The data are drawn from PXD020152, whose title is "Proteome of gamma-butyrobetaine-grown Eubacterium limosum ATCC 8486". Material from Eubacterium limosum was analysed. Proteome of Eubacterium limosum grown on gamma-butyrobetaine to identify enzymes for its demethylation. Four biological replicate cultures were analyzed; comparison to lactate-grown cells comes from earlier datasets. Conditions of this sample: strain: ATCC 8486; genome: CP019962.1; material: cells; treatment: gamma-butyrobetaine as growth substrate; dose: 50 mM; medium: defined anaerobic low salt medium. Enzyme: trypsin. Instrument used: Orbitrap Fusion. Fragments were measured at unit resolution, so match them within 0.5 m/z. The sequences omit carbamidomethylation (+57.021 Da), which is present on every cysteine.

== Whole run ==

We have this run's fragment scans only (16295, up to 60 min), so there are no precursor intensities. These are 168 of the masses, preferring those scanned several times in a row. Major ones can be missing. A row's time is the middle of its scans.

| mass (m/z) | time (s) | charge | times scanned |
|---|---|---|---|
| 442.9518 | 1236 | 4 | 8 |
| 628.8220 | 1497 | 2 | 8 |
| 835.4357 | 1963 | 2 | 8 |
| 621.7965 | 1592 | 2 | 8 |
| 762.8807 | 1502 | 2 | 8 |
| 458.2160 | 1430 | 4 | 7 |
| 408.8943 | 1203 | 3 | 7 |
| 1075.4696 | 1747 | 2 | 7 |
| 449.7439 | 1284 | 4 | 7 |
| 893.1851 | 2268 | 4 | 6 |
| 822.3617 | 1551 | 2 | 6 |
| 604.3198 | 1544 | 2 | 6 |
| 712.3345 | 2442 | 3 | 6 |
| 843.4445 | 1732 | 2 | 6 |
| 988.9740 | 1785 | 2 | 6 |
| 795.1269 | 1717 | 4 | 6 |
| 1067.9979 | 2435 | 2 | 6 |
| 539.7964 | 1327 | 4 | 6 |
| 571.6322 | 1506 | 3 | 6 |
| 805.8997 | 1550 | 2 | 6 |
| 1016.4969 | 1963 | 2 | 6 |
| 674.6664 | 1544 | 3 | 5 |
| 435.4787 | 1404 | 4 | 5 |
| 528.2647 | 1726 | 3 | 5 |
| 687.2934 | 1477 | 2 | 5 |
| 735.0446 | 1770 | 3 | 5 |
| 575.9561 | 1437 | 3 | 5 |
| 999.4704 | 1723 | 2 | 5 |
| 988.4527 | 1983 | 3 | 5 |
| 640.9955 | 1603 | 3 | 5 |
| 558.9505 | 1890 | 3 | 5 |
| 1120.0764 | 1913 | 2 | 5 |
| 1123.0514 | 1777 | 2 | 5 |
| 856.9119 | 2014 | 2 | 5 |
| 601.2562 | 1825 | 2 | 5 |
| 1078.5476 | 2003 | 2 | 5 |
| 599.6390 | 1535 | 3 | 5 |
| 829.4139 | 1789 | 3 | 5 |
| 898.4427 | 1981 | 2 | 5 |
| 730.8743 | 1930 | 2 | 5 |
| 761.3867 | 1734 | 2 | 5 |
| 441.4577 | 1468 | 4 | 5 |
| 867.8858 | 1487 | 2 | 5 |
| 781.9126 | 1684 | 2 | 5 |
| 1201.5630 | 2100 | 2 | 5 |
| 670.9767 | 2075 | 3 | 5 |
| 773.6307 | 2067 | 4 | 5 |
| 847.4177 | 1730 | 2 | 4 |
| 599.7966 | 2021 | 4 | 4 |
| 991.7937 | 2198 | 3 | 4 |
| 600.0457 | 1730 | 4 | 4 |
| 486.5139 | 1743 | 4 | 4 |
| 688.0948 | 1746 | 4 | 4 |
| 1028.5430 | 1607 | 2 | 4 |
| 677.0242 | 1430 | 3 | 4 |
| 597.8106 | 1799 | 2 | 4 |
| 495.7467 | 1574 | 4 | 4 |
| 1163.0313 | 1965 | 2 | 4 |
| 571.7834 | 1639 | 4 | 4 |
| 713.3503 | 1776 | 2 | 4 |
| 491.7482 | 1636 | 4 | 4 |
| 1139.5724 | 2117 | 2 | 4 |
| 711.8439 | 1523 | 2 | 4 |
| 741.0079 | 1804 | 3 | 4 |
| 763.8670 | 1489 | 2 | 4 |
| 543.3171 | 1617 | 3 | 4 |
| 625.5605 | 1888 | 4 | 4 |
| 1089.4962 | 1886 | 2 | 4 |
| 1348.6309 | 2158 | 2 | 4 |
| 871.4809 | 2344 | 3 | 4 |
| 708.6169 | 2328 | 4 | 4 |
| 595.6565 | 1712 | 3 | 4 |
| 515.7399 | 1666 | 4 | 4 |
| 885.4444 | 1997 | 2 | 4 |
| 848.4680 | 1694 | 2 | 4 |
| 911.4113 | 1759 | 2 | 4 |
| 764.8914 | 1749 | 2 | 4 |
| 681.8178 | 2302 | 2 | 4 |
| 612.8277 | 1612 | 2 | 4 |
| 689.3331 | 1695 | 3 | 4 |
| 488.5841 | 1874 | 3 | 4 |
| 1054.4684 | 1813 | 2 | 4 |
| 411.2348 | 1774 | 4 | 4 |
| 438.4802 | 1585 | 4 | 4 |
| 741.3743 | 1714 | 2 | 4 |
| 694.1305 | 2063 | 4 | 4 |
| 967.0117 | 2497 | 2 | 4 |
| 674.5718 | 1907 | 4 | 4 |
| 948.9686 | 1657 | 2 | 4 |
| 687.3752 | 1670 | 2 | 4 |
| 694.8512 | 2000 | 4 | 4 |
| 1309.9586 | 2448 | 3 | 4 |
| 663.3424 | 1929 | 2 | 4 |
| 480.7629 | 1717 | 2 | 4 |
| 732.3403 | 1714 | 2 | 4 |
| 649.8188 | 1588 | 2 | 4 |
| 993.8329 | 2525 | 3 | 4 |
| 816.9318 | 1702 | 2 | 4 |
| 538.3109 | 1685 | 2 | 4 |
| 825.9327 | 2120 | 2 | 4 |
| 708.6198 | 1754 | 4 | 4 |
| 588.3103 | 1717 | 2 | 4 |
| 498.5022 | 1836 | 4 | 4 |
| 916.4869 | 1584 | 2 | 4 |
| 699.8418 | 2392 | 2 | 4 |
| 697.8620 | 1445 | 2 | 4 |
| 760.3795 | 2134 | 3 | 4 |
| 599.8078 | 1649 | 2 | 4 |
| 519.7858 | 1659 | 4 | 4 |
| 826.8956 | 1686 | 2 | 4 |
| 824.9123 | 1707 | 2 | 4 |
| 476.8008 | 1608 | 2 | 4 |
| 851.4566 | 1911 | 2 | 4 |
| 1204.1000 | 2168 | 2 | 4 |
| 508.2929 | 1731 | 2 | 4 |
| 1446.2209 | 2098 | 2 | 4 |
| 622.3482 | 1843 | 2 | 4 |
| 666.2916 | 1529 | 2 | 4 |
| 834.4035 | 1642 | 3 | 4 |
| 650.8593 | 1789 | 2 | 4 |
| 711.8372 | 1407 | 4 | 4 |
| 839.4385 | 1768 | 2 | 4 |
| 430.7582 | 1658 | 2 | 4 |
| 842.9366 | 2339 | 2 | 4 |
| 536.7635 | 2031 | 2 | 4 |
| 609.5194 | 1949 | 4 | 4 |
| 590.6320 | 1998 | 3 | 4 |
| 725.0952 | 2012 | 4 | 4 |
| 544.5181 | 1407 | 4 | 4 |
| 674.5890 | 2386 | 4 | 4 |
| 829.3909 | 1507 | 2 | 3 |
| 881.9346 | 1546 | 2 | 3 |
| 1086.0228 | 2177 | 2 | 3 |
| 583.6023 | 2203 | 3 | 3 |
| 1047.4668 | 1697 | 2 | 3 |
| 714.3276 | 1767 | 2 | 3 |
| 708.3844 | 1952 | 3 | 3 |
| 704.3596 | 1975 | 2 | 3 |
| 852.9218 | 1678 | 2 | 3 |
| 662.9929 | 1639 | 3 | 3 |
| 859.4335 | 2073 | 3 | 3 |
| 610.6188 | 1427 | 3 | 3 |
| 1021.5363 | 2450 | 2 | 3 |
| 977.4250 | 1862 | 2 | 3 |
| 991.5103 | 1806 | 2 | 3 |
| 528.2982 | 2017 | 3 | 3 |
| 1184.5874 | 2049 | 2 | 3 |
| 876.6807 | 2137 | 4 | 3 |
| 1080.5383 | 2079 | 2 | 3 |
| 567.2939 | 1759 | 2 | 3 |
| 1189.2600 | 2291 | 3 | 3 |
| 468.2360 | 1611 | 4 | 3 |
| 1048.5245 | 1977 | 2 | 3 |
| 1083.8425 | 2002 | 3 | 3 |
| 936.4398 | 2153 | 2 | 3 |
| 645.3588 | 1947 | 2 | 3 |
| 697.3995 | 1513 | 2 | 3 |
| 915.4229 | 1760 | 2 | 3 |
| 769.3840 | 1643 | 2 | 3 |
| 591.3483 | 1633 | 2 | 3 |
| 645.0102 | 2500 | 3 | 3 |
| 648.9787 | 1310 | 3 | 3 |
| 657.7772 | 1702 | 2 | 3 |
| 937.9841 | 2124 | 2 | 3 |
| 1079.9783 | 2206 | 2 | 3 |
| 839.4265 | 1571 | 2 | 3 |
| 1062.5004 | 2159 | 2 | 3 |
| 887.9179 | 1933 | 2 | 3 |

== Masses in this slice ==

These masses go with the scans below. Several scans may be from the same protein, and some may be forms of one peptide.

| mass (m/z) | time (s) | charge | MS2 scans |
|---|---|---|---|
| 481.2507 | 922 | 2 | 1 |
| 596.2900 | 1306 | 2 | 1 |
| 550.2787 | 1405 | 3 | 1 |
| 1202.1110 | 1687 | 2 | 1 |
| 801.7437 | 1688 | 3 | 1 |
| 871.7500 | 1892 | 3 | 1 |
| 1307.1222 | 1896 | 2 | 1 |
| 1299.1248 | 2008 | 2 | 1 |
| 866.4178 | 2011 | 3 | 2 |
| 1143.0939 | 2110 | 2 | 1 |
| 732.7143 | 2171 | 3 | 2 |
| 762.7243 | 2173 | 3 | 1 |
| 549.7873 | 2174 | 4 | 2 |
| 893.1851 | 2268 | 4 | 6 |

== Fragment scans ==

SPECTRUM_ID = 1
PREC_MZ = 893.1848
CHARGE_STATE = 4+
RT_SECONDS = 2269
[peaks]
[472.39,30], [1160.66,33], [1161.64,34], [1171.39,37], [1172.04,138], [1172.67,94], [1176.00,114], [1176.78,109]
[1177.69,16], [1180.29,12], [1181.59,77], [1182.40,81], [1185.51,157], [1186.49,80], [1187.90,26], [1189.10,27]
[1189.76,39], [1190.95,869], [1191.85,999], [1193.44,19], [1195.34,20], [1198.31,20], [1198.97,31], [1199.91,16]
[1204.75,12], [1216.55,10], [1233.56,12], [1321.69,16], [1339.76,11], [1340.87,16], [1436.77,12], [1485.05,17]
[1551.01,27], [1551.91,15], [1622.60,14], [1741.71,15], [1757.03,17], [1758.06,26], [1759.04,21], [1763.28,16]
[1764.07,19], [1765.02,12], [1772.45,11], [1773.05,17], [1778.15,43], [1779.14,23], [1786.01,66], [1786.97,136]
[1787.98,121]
Fragment ions: none made
Possible sequences: no confident match

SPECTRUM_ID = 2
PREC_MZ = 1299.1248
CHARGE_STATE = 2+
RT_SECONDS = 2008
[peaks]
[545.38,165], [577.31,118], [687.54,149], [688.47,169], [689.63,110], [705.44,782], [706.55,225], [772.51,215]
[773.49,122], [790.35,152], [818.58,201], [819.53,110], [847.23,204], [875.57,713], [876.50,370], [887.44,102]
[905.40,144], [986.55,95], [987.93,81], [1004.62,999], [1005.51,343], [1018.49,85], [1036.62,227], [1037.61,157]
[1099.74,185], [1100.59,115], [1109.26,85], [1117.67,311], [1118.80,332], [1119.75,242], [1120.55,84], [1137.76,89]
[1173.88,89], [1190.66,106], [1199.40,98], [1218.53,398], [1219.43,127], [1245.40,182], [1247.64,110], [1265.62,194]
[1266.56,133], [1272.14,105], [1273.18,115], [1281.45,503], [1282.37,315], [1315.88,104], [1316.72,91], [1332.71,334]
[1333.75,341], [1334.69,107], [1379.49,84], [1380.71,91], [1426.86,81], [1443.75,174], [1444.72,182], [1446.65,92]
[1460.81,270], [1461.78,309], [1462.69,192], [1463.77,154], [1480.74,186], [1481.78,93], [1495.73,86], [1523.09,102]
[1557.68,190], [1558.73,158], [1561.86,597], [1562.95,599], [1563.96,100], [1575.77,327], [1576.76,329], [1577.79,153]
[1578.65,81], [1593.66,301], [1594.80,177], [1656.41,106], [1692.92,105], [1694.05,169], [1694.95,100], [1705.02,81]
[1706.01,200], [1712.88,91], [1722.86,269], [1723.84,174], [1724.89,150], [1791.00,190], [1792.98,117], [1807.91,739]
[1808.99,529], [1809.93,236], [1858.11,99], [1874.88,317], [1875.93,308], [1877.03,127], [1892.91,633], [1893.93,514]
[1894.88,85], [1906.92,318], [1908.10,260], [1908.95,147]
Fragment ions: 577.31 y5 | 705.44 y6 | 818.58 y7 | 875.57 y8 | 1004.62 y9 | 1117.67 y10 | 1218.53 y11 | 1332.71 y12 | 1460.81 y13 | 1561.86 y14 | 1692.92 y15 | 1807.91 y16 | 1906.92 y17 | 1099.74 y19^2 | 790.35 b7 | 905.40 b8 | 1036.62 b9 | 1265.62 b11 | 1379.49 b12 | 1480.74 b13 | 1593.66 b14 | 1722.86 b15 | 1892.91 b17 | 986.55 y9-H2O | 1443.75 y13-NH3 | 887.44 b8-H2O | 1018.49 b9-H2O | 1247.64 b11-H2O | 1575.77 b14-H2O | 1874.88 b17-H2O | 706.55 y6 M+1 | 819.53 y7 M+1 | 876.50 y8 M+1 | 1005.51 y9 M+1 | 1037.61 b9 M+1 | 1219.43 y11 M+1 | 1266.56 b11 M+1 | 1333.75 y12 M+1 | 1444.72 y13-NH3 M+1 | 1461.78 y13 M+1 | 1481.78 b13 M+1 | 1562.95 y14 M+1 | 1576.76 b14-H2O M+1 | 1594.80 b14 M+1 | 1723.84 b15 M+1 | 1808.99 y16 M+1 | 1875.93 b17-H2O M+1 | 1893.93 b17 M+1 | 1908.10 y17 M+1
Possible sequences: {"EAAQYQVDMTQNTIEGIQTEISK": "99%"}
Source protein: Uncharacterized protein (B2M23_14150, A0AAC9QVZ1)

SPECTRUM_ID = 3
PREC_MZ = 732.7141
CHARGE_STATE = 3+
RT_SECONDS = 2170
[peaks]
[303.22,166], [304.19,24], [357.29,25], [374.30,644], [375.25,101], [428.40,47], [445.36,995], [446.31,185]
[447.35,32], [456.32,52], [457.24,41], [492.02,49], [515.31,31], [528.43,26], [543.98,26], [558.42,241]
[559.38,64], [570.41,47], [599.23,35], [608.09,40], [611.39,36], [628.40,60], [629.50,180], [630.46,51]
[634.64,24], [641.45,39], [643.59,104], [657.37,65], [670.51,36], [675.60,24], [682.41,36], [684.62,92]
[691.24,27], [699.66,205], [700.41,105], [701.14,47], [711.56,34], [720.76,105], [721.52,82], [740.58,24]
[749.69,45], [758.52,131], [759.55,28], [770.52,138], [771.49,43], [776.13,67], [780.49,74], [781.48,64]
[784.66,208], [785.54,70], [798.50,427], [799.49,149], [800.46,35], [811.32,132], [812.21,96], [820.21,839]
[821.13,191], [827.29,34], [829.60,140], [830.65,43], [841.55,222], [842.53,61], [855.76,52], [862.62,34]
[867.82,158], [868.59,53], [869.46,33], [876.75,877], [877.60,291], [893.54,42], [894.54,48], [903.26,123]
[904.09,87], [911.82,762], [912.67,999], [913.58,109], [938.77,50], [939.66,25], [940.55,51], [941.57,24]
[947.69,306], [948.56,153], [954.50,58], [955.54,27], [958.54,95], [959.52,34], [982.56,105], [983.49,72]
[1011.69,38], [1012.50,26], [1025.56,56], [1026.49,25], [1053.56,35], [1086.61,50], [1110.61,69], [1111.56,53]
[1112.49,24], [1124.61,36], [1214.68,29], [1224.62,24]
Fragment ions: 303.22 y2 | 374.30 y3 | 445.36 y4 | 558.42 y5 | 629.50 y6 | 758.52 y7 | 829.60 y8 | 958.54 y9 | 1086.61 y10 | 543.98 y10^2 | 1214.68 y11 | 643.59 y12^2 | 841.55 y16^2 | 515.31 b5 | 628.40 b6 | 798.50 b8 | 982.56 b10 | 1110.61 b11 | 684.62 b13^2 | 784.66 b15^2 | 820.21 b16^2 | 876.75 b17^2 | 911.82 b18^2 | 947.69 b19^2 | 357.29 y3-NH3 | 940.55 y9-H2O | 682.41 b7-NH3 | 780.49 b8-H2O | 893.54 b9-H2O | 894.54 b9-NH3 | 867.82 b17-H2O^2 | 903.26 b18-H2O^2 | 770.52 a8 | 375.25 y3 M+1 | 446.31 y4 M+1 | 559.38 y5 M+1 | 630.46 y6 M+1 | 759.55 y7 M+1 | 799.49 b8 M+1 | 830.65 y8 M+1 | 959.52 y9 M+1 | 983.49 b10 M+1 | 1111.56 b11 M+1
Possible sequences: {"QADAELAVIAQQEAEALAAQR": "99%"}
Source protein: Uncharacterized protein (B2M23_14150, A0AAC9QVZ1)

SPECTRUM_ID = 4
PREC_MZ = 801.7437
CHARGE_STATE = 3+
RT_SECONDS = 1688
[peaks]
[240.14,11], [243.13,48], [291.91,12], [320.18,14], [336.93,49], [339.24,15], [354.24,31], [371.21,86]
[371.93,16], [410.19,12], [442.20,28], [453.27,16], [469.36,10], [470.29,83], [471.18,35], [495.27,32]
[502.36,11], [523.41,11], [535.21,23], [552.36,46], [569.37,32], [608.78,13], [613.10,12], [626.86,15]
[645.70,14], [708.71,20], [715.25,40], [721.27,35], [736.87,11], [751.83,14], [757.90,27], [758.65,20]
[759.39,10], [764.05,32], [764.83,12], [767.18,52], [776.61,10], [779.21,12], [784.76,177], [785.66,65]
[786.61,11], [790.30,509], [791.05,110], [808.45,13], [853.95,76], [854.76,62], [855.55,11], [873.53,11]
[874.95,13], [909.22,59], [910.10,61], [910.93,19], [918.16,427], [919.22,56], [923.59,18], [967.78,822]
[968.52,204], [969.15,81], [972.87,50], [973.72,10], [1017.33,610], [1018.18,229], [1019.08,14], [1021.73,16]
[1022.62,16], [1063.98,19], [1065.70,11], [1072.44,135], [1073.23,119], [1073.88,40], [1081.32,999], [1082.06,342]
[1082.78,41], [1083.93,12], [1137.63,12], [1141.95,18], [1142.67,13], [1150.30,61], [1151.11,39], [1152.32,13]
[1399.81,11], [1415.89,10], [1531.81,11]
Fragment ions: 790.30 y13^2 | 853.95 y14^2 | 918.16 y15^2 | 967.78 y16^2 | 1017.33 y17^2 | 1081.32 y18^2 | 721.27 y18^3 | 764.05 y19^3 | 371.21 b3 | 470.29 b4 | 569.37 b5 | 354.24 b3-NH3 | 552.36 b5-NH3 | 442.20 a4 | 471.18 b4 M+1
Possible sequences: {"NQQVVQQYQAEVDKQDEILK": "99%"}
Source protein: Uncharacterized protein (B2M23_14150, A0AAC9QVZ1)

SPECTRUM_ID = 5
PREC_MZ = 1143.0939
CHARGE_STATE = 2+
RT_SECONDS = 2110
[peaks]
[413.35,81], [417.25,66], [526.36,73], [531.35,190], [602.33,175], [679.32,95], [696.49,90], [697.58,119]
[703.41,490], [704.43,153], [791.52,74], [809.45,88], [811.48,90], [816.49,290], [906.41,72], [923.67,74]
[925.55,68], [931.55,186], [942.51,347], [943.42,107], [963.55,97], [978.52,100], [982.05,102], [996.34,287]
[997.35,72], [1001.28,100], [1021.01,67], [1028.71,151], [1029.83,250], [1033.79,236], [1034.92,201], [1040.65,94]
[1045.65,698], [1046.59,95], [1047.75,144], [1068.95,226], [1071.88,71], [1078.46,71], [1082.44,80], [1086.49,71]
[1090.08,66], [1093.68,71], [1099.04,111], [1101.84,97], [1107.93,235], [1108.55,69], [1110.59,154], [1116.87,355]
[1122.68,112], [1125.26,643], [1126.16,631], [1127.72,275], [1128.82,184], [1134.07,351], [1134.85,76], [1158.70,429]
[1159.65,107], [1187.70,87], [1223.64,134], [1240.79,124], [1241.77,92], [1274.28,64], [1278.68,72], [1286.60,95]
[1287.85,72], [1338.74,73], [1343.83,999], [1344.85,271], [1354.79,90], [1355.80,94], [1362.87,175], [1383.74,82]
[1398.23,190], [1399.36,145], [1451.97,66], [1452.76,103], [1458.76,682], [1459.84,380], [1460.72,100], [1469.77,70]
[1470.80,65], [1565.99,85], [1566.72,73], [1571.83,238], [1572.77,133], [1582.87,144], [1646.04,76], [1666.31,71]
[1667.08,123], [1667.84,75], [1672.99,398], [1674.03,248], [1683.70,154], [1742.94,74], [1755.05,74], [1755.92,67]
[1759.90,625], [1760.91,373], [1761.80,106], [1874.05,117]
Fragment ions: 417.25 y3 | 531.35 y4 | 602.33 y5 | 703.41 y6 | 816.49 y7 | 931.55 y8 | 1045.65 y9 | 1158.70 y10 | 1286.60 y11 | 1343.83 y12 | 1458.76 y13 | 1571.83 y14 | 1672.99 y15 | 1759.90 y16 | 1001.28 y18^2 | 1029.83 y19^2 | 413.35 b4 | 526.36 b5 | 942.51 b9 | 1127.72 b11 | 1240.79 b12 | 1354.79 b13 | 1469.77 b14 | 1582.87 b15 | 1755.05 b17 | 1742.94 y16-NH3 | 696.49 b7-H2O | 809.45 b8-H2O | 925.55 b9-NH3 | 1110.59 b11-NH3 | 1223.64 b12-NH3 | 1452.76 b14-NH3 | 1134.07 parent-H2O^2 | 704.43 y6 M+1 | 943.42 b9 M+1 | 1046.59 y9 M+1 | 1128.82 b11 M+1 | 1159.65 y10 M+1 | 1241.77 b12 M+1 | 1344.85 y12 M+1 | 1355.80 b13 M+1 | 1459.84 y13 M+1 | 1470.80 b14 M+1 | 1572.77 y14 M+1 | 1674.03 y15 M+1 | 1755.92 b17 M+1 | 1760.91 y16 M+1
Possible sequences: {"INGQISTLDGQINDLTANLER": "99%"}
Source protein: Uncharacterized protein (B2M23_14150, A0AAC9QVZ1)

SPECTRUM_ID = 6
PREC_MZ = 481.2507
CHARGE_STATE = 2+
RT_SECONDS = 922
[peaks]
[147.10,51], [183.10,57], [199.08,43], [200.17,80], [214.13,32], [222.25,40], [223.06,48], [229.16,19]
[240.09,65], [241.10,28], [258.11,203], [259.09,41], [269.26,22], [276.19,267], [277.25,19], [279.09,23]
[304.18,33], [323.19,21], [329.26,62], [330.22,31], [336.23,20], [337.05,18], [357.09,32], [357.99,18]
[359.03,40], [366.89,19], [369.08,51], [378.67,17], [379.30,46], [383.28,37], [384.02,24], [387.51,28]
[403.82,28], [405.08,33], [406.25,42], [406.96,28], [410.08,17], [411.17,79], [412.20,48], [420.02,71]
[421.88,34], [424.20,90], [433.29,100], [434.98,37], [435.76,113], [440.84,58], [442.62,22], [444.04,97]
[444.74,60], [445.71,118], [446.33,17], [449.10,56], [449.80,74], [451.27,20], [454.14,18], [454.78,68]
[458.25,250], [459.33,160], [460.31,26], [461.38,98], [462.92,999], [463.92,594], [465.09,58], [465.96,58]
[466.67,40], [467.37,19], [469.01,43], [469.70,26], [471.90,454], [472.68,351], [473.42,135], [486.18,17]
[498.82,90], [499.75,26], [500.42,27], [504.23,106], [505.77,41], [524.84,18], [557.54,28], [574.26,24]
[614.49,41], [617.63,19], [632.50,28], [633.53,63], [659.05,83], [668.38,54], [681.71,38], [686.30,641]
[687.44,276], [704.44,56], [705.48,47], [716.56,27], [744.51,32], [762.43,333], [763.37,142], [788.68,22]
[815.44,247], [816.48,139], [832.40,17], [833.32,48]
Fragment ions: 147.10 y1 | 276.19 y2 | 504.23 y4 | 704.44 y6 | 258.11 b2 | 329.26 b3 | 458.25 b4 | 686.30 b6 | 815.44 b7 | 240.09 b2-H2O | 668.38 b6-H2O | 471.90 parent-H2O^2 | 687.44 b6 M+1 | 816.48 b7 M+1
Possible sequences: {"TRAEVEEK": "99%"}
Source protein: Uncharacterized protein (B2M23_14150, A0AAC9QVZ1)

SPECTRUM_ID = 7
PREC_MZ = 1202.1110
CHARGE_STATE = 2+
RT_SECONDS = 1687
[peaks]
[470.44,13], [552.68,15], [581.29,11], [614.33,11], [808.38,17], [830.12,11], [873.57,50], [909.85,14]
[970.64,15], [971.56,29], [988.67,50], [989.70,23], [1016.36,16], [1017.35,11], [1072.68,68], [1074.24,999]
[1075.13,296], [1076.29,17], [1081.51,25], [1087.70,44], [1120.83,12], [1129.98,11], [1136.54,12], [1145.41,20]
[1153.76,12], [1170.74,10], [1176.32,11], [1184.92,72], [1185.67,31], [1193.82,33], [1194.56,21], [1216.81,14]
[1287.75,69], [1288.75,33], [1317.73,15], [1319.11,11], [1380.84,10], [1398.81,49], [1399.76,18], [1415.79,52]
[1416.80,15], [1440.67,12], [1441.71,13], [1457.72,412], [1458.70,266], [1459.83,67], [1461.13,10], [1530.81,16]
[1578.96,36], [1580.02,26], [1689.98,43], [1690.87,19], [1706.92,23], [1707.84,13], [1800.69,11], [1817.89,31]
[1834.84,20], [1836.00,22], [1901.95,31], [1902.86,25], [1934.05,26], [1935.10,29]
Fragment ions: 873.57 y7 | 1087.70 y9 | 1287.75 y11 | 1578.96 y13 | 1706.92 y14 | 1934.05 y16 | 1530.81 b13 | 1901.95 b16 | 1689.98 y14-NH3 | 1817.89 y15-NH3 | 1580.02 y13 M+1 | 1690.87 y14-NH3 M+1 | 1707.84 y14 M+1 | 1902.86 b16 M+1 | 1935.10 y16 M+1
Possible sequences: {"NQQVVQQYQAEVDKQDEILK": "99%"}
Source protein: Uncharacterized protein (B2M23_14150, A0AAC9QVZ1)

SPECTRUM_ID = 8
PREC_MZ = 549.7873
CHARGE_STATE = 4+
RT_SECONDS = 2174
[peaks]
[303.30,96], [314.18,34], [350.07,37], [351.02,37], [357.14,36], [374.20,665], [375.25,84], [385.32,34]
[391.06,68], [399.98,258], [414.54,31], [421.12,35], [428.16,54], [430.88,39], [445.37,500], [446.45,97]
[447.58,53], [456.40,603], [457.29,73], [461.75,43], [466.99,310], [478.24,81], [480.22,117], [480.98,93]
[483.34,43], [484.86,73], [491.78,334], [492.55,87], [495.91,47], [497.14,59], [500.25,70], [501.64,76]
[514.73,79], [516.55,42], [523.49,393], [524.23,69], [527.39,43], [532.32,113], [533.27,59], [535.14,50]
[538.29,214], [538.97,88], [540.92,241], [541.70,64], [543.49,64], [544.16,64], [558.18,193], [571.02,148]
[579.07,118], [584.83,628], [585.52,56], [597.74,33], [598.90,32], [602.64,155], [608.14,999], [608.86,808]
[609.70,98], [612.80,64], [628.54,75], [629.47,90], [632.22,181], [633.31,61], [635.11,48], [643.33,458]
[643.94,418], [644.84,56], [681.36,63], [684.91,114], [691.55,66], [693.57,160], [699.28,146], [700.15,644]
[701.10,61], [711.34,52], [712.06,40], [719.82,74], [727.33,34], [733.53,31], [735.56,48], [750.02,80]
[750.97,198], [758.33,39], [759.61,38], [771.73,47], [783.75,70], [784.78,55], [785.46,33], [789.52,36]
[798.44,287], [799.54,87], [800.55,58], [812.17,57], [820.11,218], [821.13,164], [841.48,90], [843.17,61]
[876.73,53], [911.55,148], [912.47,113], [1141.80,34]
Same neutral mass as scan 3, at another charge and at about the same time. Shared peaks include that scan's y2, y3, y4, y5, y6, y7, y12^2 and y16^2.
Fragment ions: 303.30 y2 | 374.20 y3 | 445.37 y4 | 558.18 y5 | 629.47 y6 | 758.33 y7 | 608.14 y11^2 | 643.33 y12^2 | 700.15 y13^2 | 841.48 y16^2 | 699.28 b7 | 798.44 b8 | 911.55 b9 | 456.40 b9^2 | 491.78 b10^2 | 820.11 b16^2 | 681.36 b7-H2O | 375.25 y3 M+1 | 446.45 y4 M+1 | 799.54 b8 M+1
Possible sequences: {"QADAELAVIAQQEAEALAAQR": "99%"}
Source protein: Uncharacterized protein (B2M23_14150, A0AAC9QVZ1)

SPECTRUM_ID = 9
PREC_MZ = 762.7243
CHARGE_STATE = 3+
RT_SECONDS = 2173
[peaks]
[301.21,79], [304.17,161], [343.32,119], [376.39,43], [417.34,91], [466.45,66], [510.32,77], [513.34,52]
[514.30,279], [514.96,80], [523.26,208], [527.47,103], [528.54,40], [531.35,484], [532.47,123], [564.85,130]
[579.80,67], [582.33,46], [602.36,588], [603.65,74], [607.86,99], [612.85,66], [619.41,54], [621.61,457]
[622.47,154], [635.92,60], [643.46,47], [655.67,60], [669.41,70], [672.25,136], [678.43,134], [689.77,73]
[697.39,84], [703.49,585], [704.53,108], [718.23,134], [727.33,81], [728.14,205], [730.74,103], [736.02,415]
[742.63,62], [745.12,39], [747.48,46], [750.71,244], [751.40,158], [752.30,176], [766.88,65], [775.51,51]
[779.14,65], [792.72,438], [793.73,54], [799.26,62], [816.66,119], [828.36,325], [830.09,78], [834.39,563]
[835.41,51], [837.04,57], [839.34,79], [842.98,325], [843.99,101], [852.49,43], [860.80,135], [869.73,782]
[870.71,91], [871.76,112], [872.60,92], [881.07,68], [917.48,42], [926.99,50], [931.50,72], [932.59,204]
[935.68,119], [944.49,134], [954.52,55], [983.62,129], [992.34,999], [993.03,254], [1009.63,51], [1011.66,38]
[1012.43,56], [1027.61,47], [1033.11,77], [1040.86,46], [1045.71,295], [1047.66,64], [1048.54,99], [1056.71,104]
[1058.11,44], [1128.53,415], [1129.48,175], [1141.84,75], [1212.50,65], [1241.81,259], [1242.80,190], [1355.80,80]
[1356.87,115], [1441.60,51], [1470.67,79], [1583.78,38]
Compared with scan 5, the neutral mass is about 0.98 Da heavier. Recurring here: scan 5's y3, y4, y5, y6, y7, y8 and y9.
Fragment ions: 304.17 y2 | 417.34 y3 | 531.35 y4 | 602.36 y5 | 703.49 y6 | 816.66 y7 | 931.50 y8 | 466.45 y8^2 | 1045.71 y9 | 523.26 y9^2 | 579.80 y10^2 | 672.25 y12^2 | 837.04 y15^2 | 527.47 b5 | 828.36 b8 | 1128.53 b11 | 564.85 b11^2 | 1241.81 b12 | 621.61 b12^2 | 1355.80 b13 | 678.43 b13^2 | 1470.67 b14 | 736.02 b14^2 | 1583.78 b15 | 792.72 b15^2 | 842.98 b16^2 | 935.68 b18^2 | 992.34 b19^2 | 1056.71 b20^2 | 513.34 y4-H2O | 514.30 y4-NH3 | 1027.61 y9-H2O | 510.32 b5-NH3 | 697.39 b7-H2O | 669.41 b13-H2O^2 | 869.73 b17-H2O^2 | 1047.66 b20-H2O^2 | 528.54 b5 M+1 | 532.47 y4 M+1 | 704.53 y6 M+1 | 1129.48 b11 M+1 | 1242.80 b12 M+1
Possible sequences: {"IN(deam)GQISTLDGQINDLTANLER": "95%"}
Source protein: Uncharacterized protein (B2M23_14150, A0AAC9QVZ1)

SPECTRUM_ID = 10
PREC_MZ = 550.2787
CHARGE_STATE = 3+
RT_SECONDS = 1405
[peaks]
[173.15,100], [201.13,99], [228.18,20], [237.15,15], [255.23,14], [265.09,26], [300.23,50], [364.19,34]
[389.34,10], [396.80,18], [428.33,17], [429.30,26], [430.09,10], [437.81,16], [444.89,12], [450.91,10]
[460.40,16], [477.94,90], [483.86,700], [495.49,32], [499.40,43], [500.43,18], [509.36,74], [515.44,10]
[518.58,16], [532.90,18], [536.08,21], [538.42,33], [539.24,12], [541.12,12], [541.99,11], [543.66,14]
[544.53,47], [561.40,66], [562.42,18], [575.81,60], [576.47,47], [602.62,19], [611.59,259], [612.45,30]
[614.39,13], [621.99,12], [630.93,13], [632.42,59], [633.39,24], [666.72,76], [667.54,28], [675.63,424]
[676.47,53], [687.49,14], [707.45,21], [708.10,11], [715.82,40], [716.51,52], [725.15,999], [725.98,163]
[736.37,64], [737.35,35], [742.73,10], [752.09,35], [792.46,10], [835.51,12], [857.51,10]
Fragment ions: 561.40 y5 | 632.42 y6 | 575.81 y10^2 | 611.59 y11^2 | 675.63 y12^2 | 725.15 y13^2 | 483.86 y13^3 | 201.13 b2 | 300.23 b3 | 499.40 b5 | 429.30 b8^2 | 752.09 b14^2 | 173.15 a2 | 477.94 y13-H2O^3 or y13-NH3^3 | 500.43 b5 M+1 | 562.42 y5 M+1 | 633.39 y6 M+1
Possible sequences: {"SIVQADKDCATALEK": "99%"}
Source protein: Uncharacterized protein (B2M23_14150, A0AAC9QVZ1)

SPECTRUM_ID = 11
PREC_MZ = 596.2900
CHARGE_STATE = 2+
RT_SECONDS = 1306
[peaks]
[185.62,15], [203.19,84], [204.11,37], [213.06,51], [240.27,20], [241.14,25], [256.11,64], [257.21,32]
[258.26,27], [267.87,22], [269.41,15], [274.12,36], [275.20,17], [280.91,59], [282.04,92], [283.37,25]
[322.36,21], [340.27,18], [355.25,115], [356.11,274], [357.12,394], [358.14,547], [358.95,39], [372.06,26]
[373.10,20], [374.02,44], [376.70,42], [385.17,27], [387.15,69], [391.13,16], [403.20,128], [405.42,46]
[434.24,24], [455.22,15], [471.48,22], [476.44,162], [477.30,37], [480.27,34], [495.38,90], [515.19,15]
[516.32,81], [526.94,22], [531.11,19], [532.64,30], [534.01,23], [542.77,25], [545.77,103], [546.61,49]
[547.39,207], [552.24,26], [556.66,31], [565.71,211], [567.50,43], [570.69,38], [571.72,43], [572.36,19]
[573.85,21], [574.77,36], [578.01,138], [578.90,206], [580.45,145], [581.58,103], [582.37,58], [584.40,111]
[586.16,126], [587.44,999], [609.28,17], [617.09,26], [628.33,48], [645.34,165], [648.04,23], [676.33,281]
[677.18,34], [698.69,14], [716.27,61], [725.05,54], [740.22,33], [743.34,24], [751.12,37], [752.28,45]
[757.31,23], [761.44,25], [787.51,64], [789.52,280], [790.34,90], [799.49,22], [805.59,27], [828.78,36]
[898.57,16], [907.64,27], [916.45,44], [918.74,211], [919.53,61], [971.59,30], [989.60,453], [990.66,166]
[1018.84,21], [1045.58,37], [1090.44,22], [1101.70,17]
Fragment ions: 405.42 y3 | 476.44 y4 | 547.39 y5 | 676.33 y6 | 789.52 y7 | 918.74 y8 | 989.60 y9 | 495.38 y9^2 | 545.77 y10^2 | 203.19 b2 | 403.20 b4 | 516.32 b5 | 645.34 b6 | 787.51 b8 | 916.45 b9 | 1045.58 b10 | 971.59 y9-H2O | 898.57 b9-H2O | 587.44 parent-H2O^2 | 477.30 y4 M+1 | 677.18 y6 M+1 | 790.34 y7 M+1 | 990.66 y9 M+1
Possible sequences: {"TTAELEAAEEK": "99%"}
Source protein: Uncharacterized protein (B2M23_14150, A0AAC9QVZ1)

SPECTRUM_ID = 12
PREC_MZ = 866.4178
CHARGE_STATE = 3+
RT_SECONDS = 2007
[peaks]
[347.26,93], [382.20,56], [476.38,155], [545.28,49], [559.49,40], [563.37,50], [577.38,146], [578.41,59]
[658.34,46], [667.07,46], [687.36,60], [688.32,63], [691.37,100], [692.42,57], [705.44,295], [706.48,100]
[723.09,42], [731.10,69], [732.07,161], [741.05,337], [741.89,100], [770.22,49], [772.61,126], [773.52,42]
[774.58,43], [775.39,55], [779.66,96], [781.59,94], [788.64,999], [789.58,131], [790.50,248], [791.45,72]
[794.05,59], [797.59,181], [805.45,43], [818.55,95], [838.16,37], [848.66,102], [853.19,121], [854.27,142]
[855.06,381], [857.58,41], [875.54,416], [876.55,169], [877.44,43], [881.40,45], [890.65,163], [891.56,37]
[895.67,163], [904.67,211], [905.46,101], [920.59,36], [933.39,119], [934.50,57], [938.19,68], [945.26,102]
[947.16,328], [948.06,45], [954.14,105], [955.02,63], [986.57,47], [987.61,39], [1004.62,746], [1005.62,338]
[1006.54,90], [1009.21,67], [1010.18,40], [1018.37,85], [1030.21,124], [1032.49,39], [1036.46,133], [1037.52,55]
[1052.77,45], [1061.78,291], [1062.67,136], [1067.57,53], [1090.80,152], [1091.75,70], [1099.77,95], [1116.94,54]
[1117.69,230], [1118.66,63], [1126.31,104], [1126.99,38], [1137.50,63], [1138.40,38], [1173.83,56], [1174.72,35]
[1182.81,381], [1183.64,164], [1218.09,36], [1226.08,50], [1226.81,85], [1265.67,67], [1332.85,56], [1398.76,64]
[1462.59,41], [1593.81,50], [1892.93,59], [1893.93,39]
The same neutral mass as scan 2, at another charge and at about the same time. Recurring here: that scan's y5, y6, y7, y8, y9, y10, y12 and y19^2.
Fragment ions: 347.26 y3 | 476.38 y4 | 577.38 y5 | 705.44 y6 | 818.55 y7 | 875.54 y8 | 1004.62 y9 | 1117.69 y10 | 1332.85 y12 | 667.07 y12^2 | 731.10 y13^2 | 781.59 y14^2 | 904.67 y16^2 | 954.14 y17^2 | 1018.37 y18^2 | 1099.77 y19^2 | 563.37 b5 | 691.37 b6 | 790.50 b7 | 1036.46 b9 | 1137.50 b10 | 1265.67 b11 | 741.05 b13^2 | 1593.81 b14 | 797.59 b14^2 | 890.65 b16^2 | 1892.93 b17 | 947.16 b17^2 | 1061.78 b19^2 | 1126.31 b20^2 | 1182.81 b21^2 | 687.36 y6-H2O | 857.58 y8-H2O | 986.57 y9-H2O | 772.61 y14-H2O^2 | 895.67 y16-H2O^2 | 945.26 y17-H2O^2 | 1009.21 y18-H2O^2 | 1090.80 y19-H2O^2 | 382.20 b4-H2O | 545.28 b5-H2O | 732.07 b13-H2O^2 | 788.64 b14-H2O^2 | 853.19 b15-H2O^2 | 938.19 b17-H2O^2 | 578.41 y5 M+1 | 692.42 b6 M+1 | 706.48 y6 M+1 | 791.45 b7 M+1 | 876.55 y8 M+1 | 1005.62 y9 M+1 | 1037.52 b9 M+1 | 1118.66 y10 M+1 | 1138.40 b10 M+1 | 1893.93 b17 M+1
Possible sequences: {"EAAQYQVDMTQNTIEGIQTEISK": "99%"}
Source protein: Uncharacterized protein (B2M23_14150, A0AAC9QVZ1)

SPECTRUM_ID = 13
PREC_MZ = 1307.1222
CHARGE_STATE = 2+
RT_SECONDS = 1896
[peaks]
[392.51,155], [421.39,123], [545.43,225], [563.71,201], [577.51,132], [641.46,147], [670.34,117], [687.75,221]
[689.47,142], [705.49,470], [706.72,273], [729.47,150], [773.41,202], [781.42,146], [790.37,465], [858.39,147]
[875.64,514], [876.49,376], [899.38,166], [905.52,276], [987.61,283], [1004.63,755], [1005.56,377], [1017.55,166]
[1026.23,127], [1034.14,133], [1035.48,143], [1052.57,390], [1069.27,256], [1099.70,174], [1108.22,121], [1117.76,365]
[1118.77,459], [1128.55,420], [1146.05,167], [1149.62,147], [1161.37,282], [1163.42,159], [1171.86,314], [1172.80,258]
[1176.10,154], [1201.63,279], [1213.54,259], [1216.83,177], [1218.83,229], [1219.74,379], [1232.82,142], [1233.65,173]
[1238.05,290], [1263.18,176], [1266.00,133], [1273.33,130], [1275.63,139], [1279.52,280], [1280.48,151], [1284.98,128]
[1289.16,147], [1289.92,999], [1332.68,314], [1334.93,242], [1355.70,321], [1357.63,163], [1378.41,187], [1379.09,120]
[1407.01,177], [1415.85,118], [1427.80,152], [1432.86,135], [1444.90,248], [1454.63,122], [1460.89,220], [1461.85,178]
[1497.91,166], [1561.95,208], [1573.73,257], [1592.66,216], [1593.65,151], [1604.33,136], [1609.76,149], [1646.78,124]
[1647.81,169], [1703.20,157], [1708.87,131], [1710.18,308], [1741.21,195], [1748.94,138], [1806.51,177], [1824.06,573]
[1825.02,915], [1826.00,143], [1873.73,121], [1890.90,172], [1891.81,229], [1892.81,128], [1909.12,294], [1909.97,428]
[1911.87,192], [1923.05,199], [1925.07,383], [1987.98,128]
Against scan 2, the neutral mass is about 15.99 Da heavier. Shared peaks include that scan's y6, y8, y9, y10, y11, y12, y13 and y14. Moved by the same mass: that scan's b9 to 1052.57, b14 to 1609.76, b17 to 1909.12, y15 to 1708.87, y16 to 1824.06.
Fragment ions: 577.51 y5 | 705.49 y6 | 875.64 y8 | 1004.63 y9 | 1117.76 y10 | 1218.83 y11 | 1332.68 y12 | 1460.89 y13 | 1561.95 y14 | 1708.87 y15 | 1824.06 y16 | 1923.05 y17 | 1026.23 y18^2 | 1171.86 y20^2 | 790.37 b7 | 905.52 b8 | 1052.57 b9 | 1609.76 b14 | 1909.12 b17 | 987.61 y9-NH3 | 1099.70 y10-H2O | 545.43 b5-H2O | 773.41 b7-NH3 | 1035.48 b9-NH3 | 1890.90 b17-H2O | 1005.56 y9 M+1 | 1461.85 y13 M+1 | 1891.81 b17-H2O M+1 | 1909.97 b17 M+1
Possible sequences: {"EAAQYQVDM(ox)TQNTIEGIQTEISK": "99%"}
Source protein: Uncharacterized protein (B2M23_14150, A0AAC9QVZ1)

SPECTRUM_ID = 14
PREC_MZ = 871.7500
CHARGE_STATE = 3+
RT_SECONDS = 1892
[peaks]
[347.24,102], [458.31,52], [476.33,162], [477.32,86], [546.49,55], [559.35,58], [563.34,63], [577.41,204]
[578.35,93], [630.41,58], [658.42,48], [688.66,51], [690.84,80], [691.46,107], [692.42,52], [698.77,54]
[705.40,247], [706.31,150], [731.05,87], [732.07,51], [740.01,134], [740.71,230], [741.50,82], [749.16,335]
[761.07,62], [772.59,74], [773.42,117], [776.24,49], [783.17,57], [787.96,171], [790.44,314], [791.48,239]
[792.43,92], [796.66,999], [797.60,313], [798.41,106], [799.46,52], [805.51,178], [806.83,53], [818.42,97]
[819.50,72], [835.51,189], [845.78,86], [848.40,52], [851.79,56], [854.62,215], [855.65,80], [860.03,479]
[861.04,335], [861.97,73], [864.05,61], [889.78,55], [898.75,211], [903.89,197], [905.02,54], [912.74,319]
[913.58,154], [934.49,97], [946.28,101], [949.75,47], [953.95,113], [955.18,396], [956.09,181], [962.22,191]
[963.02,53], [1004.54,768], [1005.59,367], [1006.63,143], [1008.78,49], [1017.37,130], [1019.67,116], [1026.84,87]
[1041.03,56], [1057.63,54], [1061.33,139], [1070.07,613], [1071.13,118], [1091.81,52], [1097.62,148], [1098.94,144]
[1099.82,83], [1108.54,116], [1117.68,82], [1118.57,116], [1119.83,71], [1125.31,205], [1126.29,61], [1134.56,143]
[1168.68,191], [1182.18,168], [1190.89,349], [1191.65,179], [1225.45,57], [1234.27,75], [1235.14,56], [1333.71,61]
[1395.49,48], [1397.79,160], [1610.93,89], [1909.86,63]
Same neutral mass as scan 13, in a different charge state and at about the same time. Shared peaks include that scan's b7, y5, y6, y9 and y10.
Fragment ions: 347.24 y3 | 476.33 y4 | 577.41 y5 | 705.40 y6 | 818.42 y7 | 1004.54 y9 | 1117.68 y10 | 731.05 y13^2 | 912.74 y16^2 | 962.22 y17^2 | 563.34 b5 | 691.46 b6 | 790.44 b7 | 1395.49 b12 | 749.16 b13^2 | 805.51 b14^2 | 898.75 b16^2 | 955.18 b17^2 | 1190.89 b21^2 | 458.31 y4-H2O | 773.42 b7-NH3 | 740.01 b13-H2O^2 | 796.66 b14-H2O^2 | 578.35 y5 M+1 | 692.42 b6 M+1 | 1005.59 y9 M+1
Possible sequences: {"EAAQYQVDM(ox)TQNTIEGIQTEISK": "99%"}
Source protein: Uncharacterized protein (B2M23_14150, A0AAC9QVZ1)

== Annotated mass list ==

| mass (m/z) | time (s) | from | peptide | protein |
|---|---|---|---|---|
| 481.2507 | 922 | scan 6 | TRAEVEEK | Uncharacterized protein (A0AAC9QVZ1) |
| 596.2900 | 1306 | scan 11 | TTAELEAAEEK | Uncharacterized protein (A0AAC9QVZ1) |
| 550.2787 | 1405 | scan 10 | SIVQADKDCATALEK | Uncharacterized protein (A0AAC9QVZ1) |
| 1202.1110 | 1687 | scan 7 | NQQVVQQYQAEVDKQDEILK | Uncharacterized protein (A0AAC9QVZ1) |
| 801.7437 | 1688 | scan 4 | NQQVVQQYQAEVDKQDEILK | Uncharacterized protein (A0AAC9QVZ1) |
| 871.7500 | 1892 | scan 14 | EAAQYQVDM(ox)TQNTIEGIQTEISK | Uncharacterized protein (A0AAC9QVZ1) |
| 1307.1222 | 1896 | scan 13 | EAAQYQVDM(ox)TQNTIEGIQTEISK | Uncharacterized protein (A0AAC9QVZ1) |
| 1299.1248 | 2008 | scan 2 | EAAQYQVDMTQNTIEGIQTEISK | Uncharacterized protein (A0AAC9QVZ1) |
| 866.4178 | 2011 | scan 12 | EAAQYQVDMTQNTIEGIQTEISK | Uncharacterized protein (A0AAC9QVZ1) |
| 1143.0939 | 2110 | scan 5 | INGQISTLDGQINDLTANLER | Uncharacterized protein (A0AAC9QVZ1) |
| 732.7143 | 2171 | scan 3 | QADAELAVIAQQEAEALAAQR | Uncharacterized protein (A0AAC9QVZ1) |
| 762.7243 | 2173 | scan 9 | IN(deam)GQISTLDGQINDLTANLER | Uncharacterized protein (A0AAC9QVZ1) |
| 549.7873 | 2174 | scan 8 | QADAELAVIAQQEAEALAAQR | Uncharacterized protein (A0AAC9QVZ1) |
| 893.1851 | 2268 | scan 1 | unknown | - |

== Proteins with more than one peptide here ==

- Scans 2, 3, 4, 5, 6, 7, 8, 9, 10, 11, 12, 13 and 14: 7 peptides of Uncharacterized protein (B2M23_14150, A0AAC9QVZ1). These scans cover residues 42-64, 72-103, 148-170 and 209-249 of its 417 residues.